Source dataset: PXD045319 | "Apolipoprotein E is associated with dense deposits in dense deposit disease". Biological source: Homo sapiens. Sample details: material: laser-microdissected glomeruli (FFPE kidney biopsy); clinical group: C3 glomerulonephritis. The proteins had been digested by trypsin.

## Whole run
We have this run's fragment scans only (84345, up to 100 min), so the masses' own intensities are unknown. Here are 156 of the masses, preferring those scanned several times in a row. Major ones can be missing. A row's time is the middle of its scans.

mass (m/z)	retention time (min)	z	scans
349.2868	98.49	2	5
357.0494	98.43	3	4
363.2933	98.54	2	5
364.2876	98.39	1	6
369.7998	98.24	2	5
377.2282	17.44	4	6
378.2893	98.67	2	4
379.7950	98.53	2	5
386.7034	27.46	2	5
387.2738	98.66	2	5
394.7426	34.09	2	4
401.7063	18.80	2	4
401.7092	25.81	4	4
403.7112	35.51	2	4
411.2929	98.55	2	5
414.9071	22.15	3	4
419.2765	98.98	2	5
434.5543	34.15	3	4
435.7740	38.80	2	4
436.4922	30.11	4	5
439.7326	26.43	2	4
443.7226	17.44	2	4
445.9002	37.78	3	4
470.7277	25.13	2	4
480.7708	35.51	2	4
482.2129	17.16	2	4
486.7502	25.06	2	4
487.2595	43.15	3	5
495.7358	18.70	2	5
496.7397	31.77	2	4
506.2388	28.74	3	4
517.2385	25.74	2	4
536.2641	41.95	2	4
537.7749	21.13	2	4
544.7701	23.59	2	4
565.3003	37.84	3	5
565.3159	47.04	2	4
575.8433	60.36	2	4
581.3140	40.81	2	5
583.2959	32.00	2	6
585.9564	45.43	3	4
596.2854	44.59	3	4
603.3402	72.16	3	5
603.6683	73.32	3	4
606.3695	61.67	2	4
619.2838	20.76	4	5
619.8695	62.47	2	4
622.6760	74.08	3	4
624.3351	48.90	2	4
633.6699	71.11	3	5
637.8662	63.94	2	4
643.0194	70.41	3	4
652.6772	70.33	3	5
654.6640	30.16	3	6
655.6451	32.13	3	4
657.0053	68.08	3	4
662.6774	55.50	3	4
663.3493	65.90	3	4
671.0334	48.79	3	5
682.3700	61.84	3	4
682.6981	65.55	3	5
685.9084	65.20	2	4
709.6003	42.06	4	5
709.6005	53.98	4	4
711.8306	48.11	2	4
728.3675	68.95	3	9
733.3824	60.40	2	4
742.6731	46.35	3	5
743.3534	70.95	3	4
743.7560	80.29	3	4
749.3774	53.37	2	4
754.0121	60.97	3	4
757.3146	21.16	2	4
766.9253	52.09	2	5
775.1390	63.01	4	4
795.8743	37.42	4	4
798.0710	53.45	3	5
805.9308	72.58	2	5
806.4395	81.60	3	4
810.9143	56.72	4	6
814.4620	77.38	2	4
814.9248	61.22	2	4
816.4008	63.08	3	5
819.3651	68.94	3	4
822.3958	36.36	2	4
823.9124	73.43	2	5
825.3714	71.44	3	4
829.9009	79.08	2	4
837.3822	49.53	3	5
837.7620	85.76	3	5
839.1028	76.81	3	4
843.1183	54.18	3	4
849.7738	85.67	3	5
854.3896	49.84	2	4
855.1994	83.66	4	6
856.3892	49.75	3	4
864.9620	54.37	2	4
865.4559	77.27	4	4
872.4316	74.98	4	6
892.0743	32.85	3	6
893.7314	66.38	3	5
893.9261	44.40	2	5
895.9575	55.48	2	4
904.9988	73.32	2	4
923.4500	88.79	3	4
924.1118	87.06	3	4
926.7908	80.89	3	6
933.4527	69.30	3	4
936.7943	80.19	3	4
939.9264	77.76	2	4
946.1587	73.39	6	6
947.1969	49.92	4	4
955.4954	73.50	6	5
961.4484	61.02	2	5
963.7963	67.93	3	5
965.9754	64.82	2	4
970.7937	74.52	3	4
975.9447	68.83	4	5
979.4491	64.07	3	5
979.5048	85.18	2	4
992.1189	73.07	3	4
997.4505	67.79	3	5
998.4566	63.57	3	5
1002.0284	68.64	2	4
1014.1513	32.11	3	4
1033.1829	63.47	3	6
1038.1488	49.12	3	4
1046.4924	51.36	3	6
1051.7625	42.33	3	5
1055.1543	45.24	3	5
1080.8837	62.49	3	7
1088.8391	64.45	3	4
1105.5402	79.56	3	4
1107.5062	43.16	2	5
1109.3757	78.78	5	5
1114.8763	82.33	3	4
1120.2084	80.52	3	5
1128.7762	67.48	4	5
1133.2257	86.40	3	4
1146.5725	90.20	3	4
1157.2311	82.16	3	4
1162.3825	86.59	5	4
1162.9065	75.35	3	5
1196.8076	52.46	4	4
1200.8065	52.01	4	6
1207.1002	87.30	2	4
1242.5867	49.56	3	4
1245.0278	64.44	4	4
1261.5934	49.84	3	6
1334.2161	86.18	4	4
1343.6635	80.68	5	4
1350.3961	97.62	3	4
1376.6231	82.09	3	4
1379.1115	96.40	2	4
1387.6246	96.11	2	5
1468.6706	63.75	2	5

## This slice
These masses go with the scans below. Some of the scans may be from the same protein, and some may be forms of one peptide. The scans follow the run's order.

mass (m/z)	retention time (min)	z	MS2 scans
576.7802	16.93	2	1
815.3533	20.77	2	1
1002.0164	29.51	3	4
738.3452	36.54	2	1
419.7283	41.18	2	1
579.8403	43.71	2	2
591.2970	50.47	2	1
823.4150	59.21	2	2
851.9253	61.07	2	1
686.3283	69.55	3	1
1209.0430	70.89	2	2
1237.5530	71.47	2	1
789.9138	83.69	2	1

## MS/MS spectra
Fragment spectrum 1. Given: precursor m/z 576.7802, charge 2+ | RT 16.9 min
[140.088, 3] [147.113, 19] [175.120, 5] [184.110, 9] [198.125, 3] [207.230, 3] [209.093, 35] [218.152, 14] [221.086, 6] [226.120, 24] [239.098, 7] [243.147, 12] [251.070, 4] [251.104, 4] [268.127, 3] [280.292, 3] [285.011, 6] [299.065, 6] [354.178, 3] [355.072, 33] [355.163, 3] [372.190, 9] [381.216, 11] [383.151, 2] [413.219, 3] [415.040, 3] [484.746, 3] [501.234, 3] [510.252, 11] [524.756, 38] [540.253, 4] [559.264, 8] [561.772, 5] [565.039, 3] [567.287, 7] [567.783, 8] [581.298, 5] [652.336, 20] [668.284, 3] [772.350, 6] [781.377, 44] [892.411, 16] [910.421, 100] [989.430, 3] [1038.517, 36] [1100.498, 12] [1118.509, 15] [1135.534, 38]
Annotated peaks:
- y8, 910.421
- y7, 781.377
- y9, 1038.517
- b2-NH3, 226.120
- y6, 652.336
- y1, 147.113
- y8-H2O, 892.411
- y2, 218.152
- b2, 243.147
- y3, 381.216
- y4, 510.252
- b3, 372.190
- prec-H2O(2+), 567.783
- b7, 772.350
- y5, 581.298
- b3-NH3, 355.163
- b9-NH3, 989.430
- b4, 501.234
- b3-H2O, 354.178
Leading candidate: NKEEAAEYAK
Estimated probability: 0.99

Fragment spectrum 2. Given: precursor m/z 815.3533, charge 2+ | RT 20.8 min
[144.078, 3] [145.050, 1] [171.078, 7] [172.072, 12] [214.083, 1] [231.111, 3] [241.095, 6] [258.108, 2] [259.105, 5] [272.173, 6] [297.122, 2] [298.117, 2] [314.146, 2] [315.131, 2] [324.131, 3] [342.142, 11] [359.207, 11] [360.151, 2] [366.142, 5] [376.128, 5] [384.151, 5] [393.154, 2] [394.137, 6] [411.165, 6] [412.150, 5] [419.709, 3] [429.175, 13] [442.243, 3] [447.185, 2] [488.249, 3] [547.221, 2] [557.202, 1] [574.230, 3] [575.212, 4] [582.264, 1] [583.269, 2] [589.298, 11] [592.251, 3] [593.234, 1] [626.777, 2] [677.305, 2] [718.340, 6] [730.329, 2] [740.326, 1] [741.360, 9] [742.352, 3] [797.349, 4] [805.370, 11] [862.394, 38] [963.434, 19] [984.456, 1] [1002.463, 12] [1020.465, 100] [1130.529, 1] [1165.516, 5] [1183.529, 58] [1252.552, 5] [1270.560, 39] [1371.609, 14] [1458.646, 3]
Annotated peaks:
- y10, 1020.465
- y11, 1183.529
- y12, 1270.560
- y8, 862.394
- y9, 963.434
- y13, 1371.609
- b5-H2O, 429.175
- b2, 172.072
- y10-H2O, 1002.463
- y7, 805.370
- y3, 359.207
- b4-H2O, 342.142
- y5, 589.298
- y2, 272.173
- y6, 718.340
- b3-H2O, 241.095
- b3, 259.105
- y11-H2O, 1165.516
- y12-H2O, 1252.552
- y14, 1458.646
- y4, 488.249
- a2, 144.078
- a3, 231.111
- b5, 447.185
- y12-H2O(2+), 626.777
- b4, 360.151
- y13-H2O(2+), 677.305
Leading candidate: [Carbamidomethyl]-GGSTSYGTGSETESPR
Estimated probability: 0.70
Competing matches: another sequence or form, probability 0.30

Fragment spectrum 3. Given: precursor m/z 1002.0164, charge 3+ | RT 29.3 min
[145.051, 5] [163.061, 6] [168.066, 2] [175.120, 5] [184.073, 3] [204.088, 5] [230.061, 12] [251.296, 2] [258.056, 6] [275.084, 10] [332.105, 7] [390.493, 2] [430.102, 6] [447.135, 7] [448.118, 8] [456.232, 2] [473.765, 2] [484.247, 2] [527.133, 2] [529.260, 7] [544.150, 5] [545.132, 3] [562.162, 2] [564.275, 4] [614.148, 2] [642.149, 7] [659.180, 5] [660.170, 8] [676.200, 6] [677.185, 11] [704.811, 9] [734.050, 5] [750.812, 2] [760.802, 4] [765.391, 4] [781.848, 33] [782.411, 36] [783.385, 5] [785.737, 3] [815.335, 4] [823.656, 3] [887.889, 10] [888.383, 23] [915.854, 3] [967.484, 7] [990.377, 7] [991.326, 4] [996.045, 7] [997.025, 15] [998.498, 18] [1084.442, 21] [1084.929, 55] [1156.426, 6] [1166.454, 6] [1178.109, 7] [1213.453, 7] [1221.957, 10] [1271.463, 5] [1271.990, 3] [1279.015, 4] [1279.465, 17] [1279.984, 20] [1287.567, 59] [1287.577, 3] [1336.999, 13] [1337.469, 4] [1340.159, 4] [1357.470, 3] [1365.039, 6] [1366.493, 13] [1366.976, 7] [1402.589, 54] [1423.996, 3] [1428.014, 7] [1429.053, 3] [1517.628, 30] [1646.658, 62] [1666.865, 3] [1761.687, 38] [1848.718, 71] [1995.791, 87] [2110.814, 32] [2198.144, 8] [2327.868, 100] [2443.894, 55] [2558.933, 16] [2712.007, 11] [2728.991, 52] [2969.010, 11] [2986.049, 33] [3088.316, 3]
Annotated peaks:
- y19, 2327.868
- y16, 1995.791
- y15, 1848.718
- y13, 1646.658
- y10, 1287.567
- y11, 1402.589
- y14, 1761.687
- y6, 782.411
- y17, 2110.814
- y12, 1517.628
- y18(2+), 1084.442
- y8, 998.498
- y21(2+), 1279.465
- y22(2+), 1336.999
- b6, 677.185
- y23-H2O, 2712.007
- y20(2+), 1221.957
- b2, 275.084
- int. N[Deamidated]DC[Carbamidomethyl]G, 448.118
- b6-NH3, 660.170
- b3, 332.105
- y20-NH3(2+), 1213.453
- b4, 447.135
- y4, 529.260
- b2-NH3, 258.056
- b4-NH3, 430.102
- b5-H2O, 544.150
- b6-H2O, 659.180
- y1, 175.120
- y13-NH3(2+), 815.335
- y9(2+), 564.275
- y6-NH3, 765.391
- y15-H2O(2+), 915.854
- b5-NH3, 545.132
- y12-NH3(2+), 750.812
- b5, 562.162
- y7(2+), 456.232
Leading candidate: C[Carbamidomethyl]NGDN[Deamidated]DC[Carbamidomethyl]GDFSDEDDC[Carbamidomethyl]ESEPRPPC[Carbamidomethyl]R
Estimated probability: 0.99

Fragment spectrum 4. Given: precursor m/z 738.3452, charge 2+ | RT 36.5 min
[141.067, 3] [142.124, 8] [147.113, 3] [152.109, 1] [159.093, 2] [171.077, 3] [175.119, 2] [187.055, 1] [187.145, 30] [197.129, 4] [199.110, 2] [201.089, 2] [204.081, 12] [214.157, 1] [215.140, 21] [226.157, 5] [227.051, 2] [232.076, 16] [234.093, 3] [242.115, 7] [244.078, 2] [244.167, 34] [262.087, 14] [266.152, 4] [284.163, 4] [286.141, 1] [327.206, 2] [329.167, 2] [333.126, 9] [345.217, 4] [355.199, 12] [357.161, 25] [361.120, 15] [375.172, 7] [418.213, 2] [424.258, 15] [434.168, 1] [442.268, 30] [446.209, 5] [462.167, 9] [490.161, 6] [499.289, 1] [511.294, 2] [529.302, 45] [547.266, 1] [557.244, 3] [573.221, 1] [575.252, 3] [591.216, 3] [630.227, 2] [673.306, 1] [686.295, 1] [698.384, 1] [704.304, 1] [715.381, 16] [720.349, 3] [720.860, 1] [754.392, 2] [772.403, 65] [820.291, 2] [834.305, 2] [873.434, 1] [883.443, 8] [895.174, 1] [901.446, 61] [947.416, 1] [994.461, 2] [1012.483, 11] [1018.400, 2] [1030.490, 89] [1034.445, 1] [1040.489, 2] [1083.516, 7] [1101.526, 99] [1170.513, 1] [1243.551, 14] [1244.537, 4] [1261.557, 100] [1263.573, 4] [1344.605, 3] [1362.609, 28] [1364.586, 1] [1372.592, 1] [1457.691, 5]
Annotated peaks:
- y11, 1261.557
- y10, 1101.526
- y9, 1030.490
- y7, 772.403
- y8, 901.446
- y5, 529.302
- y2, 244.167
- a2, 187.145
- y4, 442.268
- y12, 1362.609
- b3-H2O, 357.161
- b2, 215.140
- int. C[Carbamidomethyl]A, 232.076
- y6, 715.381
- int. C[Carbamidomethyl]AE, 361.120
- y4-H2O, 424.258
- y11-H2O, 1243.551
- int. TC[Carbamidomethyl], 262.087
- int. C[Carbamidomethyl]A-CO, 204.081
- y9-H2O, 1012.483
- int. TC[Carbamidomethyl]AE, 462.167
- int. TC[Carbamidomethyl]A, 333.126
- y8-H2O, 883.443
- b3, 375.172
- y10-H2O, 1083.516
- int. C[Carbamidomethyl]AEE, 490.161
- y2-H2O, 226.157
- b4, 446.209
- y3, 345.217
- b2-H2O, 197.129
- y11-NH3, 1244.537
- y12-H2O, 1344.605
- int. TC[Carbamidomethyl]-CO, 234.093
- y1, 147.113
- b5-H2O, 557.244
- b5, 575.252
- y3-H2O, 327.206
- a4, 418.213
- y5-H2O, 511.294
- y7-H2O, 754.392
- int. TC[Carbamidomethyl]-H2O, 244.078
- int. PT, 199.110
- int. AE, 201.089
- imm(W), 159.093
- int. SPT, 286.141
Leading candidate: ITC[Carbamidomethyl]AEEGWSPTPK
Estimated probability: 0.99

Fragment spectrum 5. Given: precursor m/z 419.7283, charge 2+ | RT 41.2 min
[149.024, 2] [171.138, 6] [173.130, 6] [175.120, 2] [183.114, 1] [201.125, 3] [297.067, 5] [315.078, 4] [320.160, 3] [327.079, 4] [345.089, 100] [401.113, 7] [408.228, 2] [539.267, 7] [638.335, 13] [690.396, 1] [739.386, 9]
Annotated peaks:
- y6, 638.335
- y7, 739.386
- y5, 539.267
- a2, 173.130
- b2, 201.125
- y4, 408.228
- b2-H2O, 183.114
Leading candidate: VTVMGGFK
Estimated probability: 0.99

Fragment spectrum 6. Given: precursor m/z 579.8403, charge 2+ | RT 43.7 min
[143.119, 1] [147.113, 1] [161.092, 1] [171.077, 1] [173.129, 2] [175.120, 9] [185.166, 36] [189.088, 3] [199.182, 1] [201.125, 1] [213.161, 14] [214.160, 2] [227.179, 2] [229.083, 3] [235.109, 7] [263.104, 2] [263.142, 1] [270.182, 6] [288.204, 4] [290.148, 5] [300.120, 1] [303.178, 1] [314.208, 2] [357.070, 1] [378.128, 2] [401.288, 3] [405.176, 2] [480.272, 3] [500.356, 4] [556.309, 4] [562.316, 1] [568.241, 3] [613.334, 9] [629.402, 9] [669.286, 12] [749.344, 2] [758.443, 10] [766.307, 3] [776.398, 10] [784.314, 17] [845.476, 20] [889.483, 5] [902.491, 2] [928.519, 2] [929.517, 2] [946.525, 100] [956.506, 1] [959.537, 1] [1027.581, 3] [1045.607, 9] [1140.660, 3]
Annotated peaks:
- y8, 946.525
- a2, 185.166
- y7, 845.476
- b2, 213.161
- y6, 758.443
- y5, 629.402
- y1, 175.120
- y4, 500.356
- y2, 288.204
- y9-H2O, 1027.581
- y3, 401.288
- int. TS, 189.088
- y8-H2O iso1, 929.517
- y8-H2O, 928.519
- int. VT-CO, 173.129
- int. II, 227.179
- b3, 314.208
- int. TS-H2O, 171.077
- int. VT, 201.125
- int. TS-CO, 161.092
- int. II-CO, 199.182
Leading candidate: IVTSEEVIIR
Estimated probability: 0.99

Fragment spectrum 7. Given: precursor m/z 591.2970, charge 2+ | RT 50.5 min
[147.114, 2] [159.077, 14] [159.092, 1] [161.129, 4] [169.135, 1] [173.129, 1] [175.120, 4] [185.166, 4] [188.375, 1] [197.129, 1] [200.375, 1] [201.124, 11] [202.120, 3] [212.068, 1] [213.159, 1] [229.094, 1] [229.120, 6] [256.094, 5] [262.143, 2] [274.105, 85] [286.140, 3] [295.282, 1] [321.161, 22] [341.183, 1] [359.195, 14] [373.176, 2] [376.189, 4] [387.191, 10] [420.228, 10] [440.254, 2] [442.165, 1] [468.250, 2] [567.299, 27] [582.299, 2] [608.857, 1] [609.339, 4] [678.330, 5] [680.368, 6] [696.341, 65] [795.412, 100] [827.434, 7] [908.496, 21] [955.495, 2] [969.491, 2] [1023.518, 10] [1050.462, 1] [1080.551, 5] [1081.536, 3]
Annotated peaks:
- y6, 795.412
- b3, 274.105
- y5, 696.341
- y4, 567.299
- y2, 321.161
- y7, 908.496
- a4, 359.195
- b2, 159.077
- int. DI-CO, 201.124
- y8, 1023.518
- y3, 420.228
- b4, 387.191
- int. DI, 229.120
- y5-H2O, 678.330
- b3-H2O, 256.094
- y9, 1080.551
- int. IV-CO, 185.166
- int. VEF, 376.189
- int. GDI, 286.140
- b5-H2O, 468.250
- prec-H2O(2+), 582.299
- y1, 147.114
- int. IV, 213.159
Leading candidate: TGDIVEFVC[Propionamide]K
Estimated probability: 0.90

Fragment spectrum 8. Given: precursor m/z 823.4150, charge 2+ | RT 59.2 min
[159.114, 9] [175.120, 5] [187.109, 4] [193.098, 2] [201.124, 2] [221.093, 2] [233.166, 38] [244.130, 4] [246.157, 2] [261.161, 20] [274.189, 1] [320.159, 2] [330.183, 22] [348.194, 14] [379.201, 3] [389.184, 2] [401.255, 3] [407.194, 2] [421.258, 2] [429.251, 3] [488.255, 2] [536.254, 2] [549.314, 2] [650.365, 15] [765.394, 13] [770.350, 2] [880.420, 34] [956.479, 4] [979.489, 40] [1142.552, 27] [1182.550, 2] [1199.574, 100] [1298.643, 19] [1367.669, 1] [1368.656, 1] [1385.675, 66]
Annotated peaks:
- y10, 1199.574
- y12, 1385.675
- y8, 979.489
- a2, 233.166
- y7, 880.420
- y9, 1142.552
- b3-H2O, 330.183
- b2, 261.161
- y11, 1298.643
- y5, 650.365
- b3, 348.194
- y6, 765.394
- int. SV-CO, 159.114
- y1, 175.120
- int. SV, 187.109
- int. SVG, 244.130
- b4-H2O, 429.251
- y3, 421.258
- int. SVGY, 407.194
- int. VGY, 320.159
- int. GY, 221.093
- int. GY-CO, 193.098
- y10-NH3, 1182.550
- int. IS, 201.124
- y4, 549.314
- y2, 274.189
- y12-NH3, 1368.656
- y12-H2O, 1367.669
Leading candidate: FISVGYVDDTQFVR
Estimated probability: 0.99

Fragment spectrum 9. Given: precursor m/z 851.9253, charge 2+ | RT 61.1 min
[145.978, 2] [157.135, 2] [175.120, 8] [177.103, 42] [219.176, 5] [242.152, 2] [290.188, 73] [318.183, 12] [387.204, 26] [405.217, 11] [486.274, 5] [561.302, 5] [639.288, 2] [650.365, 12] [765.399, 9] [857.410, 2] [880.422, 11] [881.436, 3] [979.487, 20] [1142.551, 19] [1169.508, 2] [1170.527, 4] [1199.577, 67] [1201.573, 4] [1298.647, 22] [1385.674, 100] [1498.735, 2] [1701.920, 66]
Against scan 8, this peptide measures about 57.02 Da heavier. The peaks in common include scan 8's y5, y6, y7, y8, y9, y10, y11 and y12. Shifted by that mass: that scan's b2 to 318.183, b3 to 405.217.
Annotated peaks:
- y12, 1385.674
- a2, 290.188
- y10, 1199.577
- a1, 177.103
- b3-H2O, 387.204
- y11, 1298.647
- y8, 979.487
- y9, 1142.551
- y5, 650.365
- b2, 318.183
- y7, 880.422
- b3, 405.217
- y6, 765.399
- y1, 175.120
- b5, 561.302
- b4-H2O, 486.274
Leading candidate: [Carbamidomethyl]-FISVGYVDDTQFVR
Estimated probability: 0.65
Competing matches: another sequence or form, probability 0.35

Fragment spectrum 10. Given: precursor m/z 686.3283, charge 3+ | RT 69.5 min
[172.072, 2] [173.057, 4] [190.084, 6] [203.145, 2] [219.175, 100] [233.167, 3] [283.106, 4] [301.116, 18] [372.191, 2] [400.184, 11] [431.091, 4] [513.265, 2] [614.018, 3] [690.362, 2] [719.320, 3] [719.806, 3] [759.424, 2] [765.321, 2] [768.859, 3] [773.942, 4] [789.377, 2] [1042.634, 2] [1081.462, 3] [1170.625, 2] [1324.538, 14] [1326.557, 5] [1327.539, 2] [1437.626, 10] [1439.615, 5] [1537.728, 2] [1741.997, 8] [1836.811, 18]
Annotated peaks:
- b4, 400.184
- b2, 172.072
- b5, 513.265
- b11, 1170.625
- a4, 372.191
Leading candidate: NGVELSATRKNASN[Deamidated]M[Oxidation]EYR
Estimated probability: 0.35
Competing matches: NGVELSATRKN[Deamidated]ASNM[Oxidation]EYR, probability 0.05; another sequence or form, probability 0.60

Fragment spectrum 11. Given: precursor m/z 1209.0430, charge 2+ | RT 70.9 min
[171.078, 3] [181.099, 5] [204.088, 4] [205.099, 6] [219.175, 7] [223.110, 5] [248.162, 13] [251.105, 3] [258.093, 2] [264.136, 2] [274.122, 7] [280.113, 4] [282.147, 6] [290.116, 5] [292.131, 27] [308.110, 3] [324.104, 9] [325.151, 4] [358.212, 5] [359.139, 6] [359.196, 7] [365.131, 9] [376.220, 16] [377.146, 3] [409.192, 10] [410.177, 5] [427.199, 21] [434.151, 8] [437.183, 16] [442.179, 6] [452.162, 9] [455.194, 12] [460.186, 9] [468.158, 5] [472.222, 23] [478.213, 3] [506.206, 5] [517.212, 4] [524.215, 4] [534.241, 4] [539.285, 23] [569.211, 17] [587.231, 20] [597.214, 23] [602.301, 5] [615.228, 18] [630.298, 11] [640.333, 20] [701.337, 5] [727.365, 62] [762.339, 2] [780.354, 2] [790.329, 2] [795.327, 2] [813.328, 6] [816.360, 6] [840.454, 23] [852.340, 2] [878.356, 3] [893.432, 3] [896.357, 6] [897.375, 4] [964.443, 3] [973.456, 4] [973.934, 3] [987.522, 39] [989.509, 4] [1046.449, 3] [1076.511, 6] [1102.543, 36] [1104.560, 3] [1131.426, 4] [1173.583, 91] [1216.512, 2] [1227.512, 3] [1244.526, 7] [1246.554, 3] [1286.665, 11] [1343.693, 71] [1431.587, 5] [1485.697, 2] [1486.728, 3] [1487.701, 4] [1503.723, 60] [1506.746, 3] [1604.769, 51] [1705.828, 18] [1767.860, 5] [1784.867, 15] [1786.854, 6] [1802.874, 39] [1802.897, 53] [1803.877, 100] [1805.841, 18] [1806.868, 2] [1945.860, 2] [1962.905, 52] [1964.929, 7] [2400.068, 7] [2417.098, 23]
Annotated peaks:
- y10, 1173.583
- y12, 1343.693
- y6, 727.365
- y13, 1503.723
- y17, 1962.905
- y14, 1604.769
- y8, 987.522
- y16, 1802.874
- y9, 1102.543
- b3, 292.131
- y7, 840.454
- y4, 539.285
- b5-H2O, 597.214
- prec, 2417.098
- a4, 427.199
- a5, 587.231
- y5, 640.333
- y15, 1705.828
- b5, 615.228
- y3, 376.220
- b4-H2O, 437.183
- y16-H2O, 1784.867
- y2, 248.162
- b4, 455.194
- y11, 1286.665
- int. PTTC[Carbamidomethyl]GI, 630.298
- int. C[Carbamidomethyl]PTT, 460.186
- int. YC[Carbamidomethyl], 324.104
- y3-NH3, 359.196
- b11, 1244.526
- b3-H2O, 274.122
- b2, 205.099
- b8-H2O, 896.357
- b7, 813.328
- int. C[Carbamidomethyl]PT, 359.139
- int. GSYC[Carbamidomethyl], 468.158
- int. SY-CO, 223.110
- y3-H2O, 358.212
- b10, 1131.426
- int. PTTC[Carbamidomethyl]G, 517.212
- y16-NH3(2+), 893.432
- int. SY, 251.105
- a3, 264.136
- b7-H2O, 795.327
- y17-NH3, 1945.860
- a11, 1216.512
- y13-H2O, 1485.697
- int. C[Carbamidomethyl]P, 258.093
Leading candidate: FGSYC[Carbamidomethyl]PTTC[Carbamidomethyl]GIADFLSTYQTK
Estimated probability: 0.99

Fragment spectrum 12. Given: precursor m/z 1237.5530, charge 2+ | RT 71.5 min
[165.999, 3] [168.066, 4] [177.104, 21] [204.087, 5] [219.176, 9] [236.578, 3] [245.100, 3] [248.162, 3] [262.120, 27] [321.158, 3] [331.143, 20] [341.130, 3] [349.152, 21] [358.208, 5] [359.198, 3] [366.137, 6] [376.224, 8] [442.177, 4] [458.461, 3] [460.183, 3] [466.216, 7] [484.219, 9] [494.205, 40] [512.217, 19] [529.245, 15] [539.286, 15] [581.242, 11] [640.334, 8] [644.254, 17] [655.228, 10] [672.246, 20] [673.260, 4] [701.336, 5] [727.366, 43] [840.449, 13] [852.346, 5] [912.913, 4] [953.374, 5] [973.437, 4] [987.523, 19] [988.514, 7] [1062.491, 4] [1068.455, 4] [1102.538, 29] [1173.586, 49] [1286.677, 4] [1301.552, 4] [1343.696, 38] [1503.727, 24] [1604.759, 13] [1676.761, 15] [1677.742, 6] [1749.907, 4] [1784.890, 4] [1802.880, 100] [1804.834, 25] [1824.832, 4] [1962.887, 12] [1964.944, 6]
Compared with scan 11, this peptide measures about 57.02 Da heavier. Recurring here: scan 11's y9, y10, y11, y12, y13, y14, y16 and y17. Shifted by that mass: scan 11's b2 to 262.120, b3 to 349.152, b4 to 512.217, b5 to 672.246, b11 to 1301.552.
Annotated peaks:
- y16, 1802.880
- y10, 1173.586
- y6, 727.366
- b4-H2O, 494.205
- y12, 1343.696
- y9, 1102.538
- b2, 262.120
- y13, 1503.727
- a1, 177.104
- b3, 349.152
- b5, 672.246
- b3-H2O, 331.143
- y8, 987.523
- b4, 512.217
- a5, 644.254
- y4, 539.286
- y7, 840.449
- y14, 1604.759
- y17, 1962.887
- a4, 484.219
- y5, 640.334
- y3, 376.224
- y3-H2O, 358.208
- b7-H2O, 852.346
- b8-H2O, 953.374
- y11, 1286.677
- y17-NH3(2+), 973.437
- b11, 1301.552
- y16-H2O, 1784.890
- y2, 248.162
- a3, 321.158
- y3-NH3, 359.198
Leading candidate: [Carbamidomethyl]-FGSYC[Carbamidomethyl]PTTC[Carbamidomethyl]GIADFLSTYQTK
Estimated probability: 0.70
Competing matches: another sequence or form, probability 0.30

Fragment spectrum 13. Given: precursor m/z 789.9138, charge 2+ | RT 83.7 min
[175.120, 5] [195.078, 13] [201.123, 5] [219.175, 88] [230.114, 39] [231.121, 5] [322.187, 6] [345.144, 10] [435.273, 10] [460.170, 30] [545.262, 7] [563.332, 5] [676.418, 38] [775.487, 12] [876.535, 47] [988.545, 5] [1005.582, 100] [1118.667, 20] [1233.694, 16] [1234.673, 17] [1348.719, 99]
Annotated peaks:
- y12, 1348.719
- y6, 676.418
- y11, 1233.694
- y7, 775.487
- y1, 175.120
Leading candidate: MVDLESEVPPLPPR
Estimated probability: 0.90
Probably co-isolated: TQDDIETVLQLFR (2+), giving b2 230.114, y2 322.187, b3 345.144, y3 435.273, b4 460.170, y4 563.332, y7 876.535, y8 1005.582, y9 1118.667

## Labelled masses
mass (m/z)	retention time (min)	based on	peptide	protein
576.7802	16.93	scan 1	NKEEAAEYAK	RPS6
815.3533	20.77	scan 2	[Carbamidomethyl]-GGSTSYGTGSETESPR (uncertain)	FGA, if the peptide is right
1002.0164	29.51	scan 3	C[Carbamidomethyl]NGDN[Deamidated]DC[Carbamidomethyl]GDFSDEDDC[Carbamidomethyl]ESEPRPPC[Carbamidomethyl]R	C9
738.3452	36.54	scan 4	ITC[Carbamidomethyl]AEEGWSPTPK	CFHR2
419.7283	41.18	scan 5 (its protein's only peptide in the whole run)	VTVMGGFK	CGA (rests on one peptide)
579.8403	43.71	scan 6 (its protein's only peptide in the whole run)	IVTSEEVIIR	NPTN (rests on one peptide)
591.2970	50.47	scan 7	TGDIVEFVC[Propionamide]K	CFHR2
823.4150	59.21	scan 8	FISVGYVDDTQFVR	HLA-B (or a close relative)
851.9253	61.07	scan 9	[Carbamidomethyl]-FISVGYVDDTQFVR (uncertain)	HLA-B (or a close relative), if the peptide is right
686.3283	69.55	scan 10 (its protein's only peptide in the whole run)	NGVELSATRKNASN[Deamidated]M[Oxidation]EYR (only a guess)	NPTN, if the peptide is right (rests on one peptide)
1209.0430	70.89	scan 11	FGSYC[Carbamidomethyl]PTTC[Carbamidomethyl]GIADFLSTYQTK	FGG
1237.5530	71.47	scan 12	[Carbamidomethyl]-FGSYC[Carbamidomethyl]PTTC[Carbamidomethyl]GIADFLSTYQTK (uncertain)	FGG, if the peptide is right
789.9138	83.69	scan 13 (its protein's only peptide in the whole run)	MVDLESEVPPLPPR	KCNT2 (rests on one peptide)

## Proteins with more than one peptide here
- Scans 4 and 7: 2 peptides of Complement factor H-related protein 2 (CFHR2, P36980). These scans cover residues 70-82 and 233-242 of its 270 residues.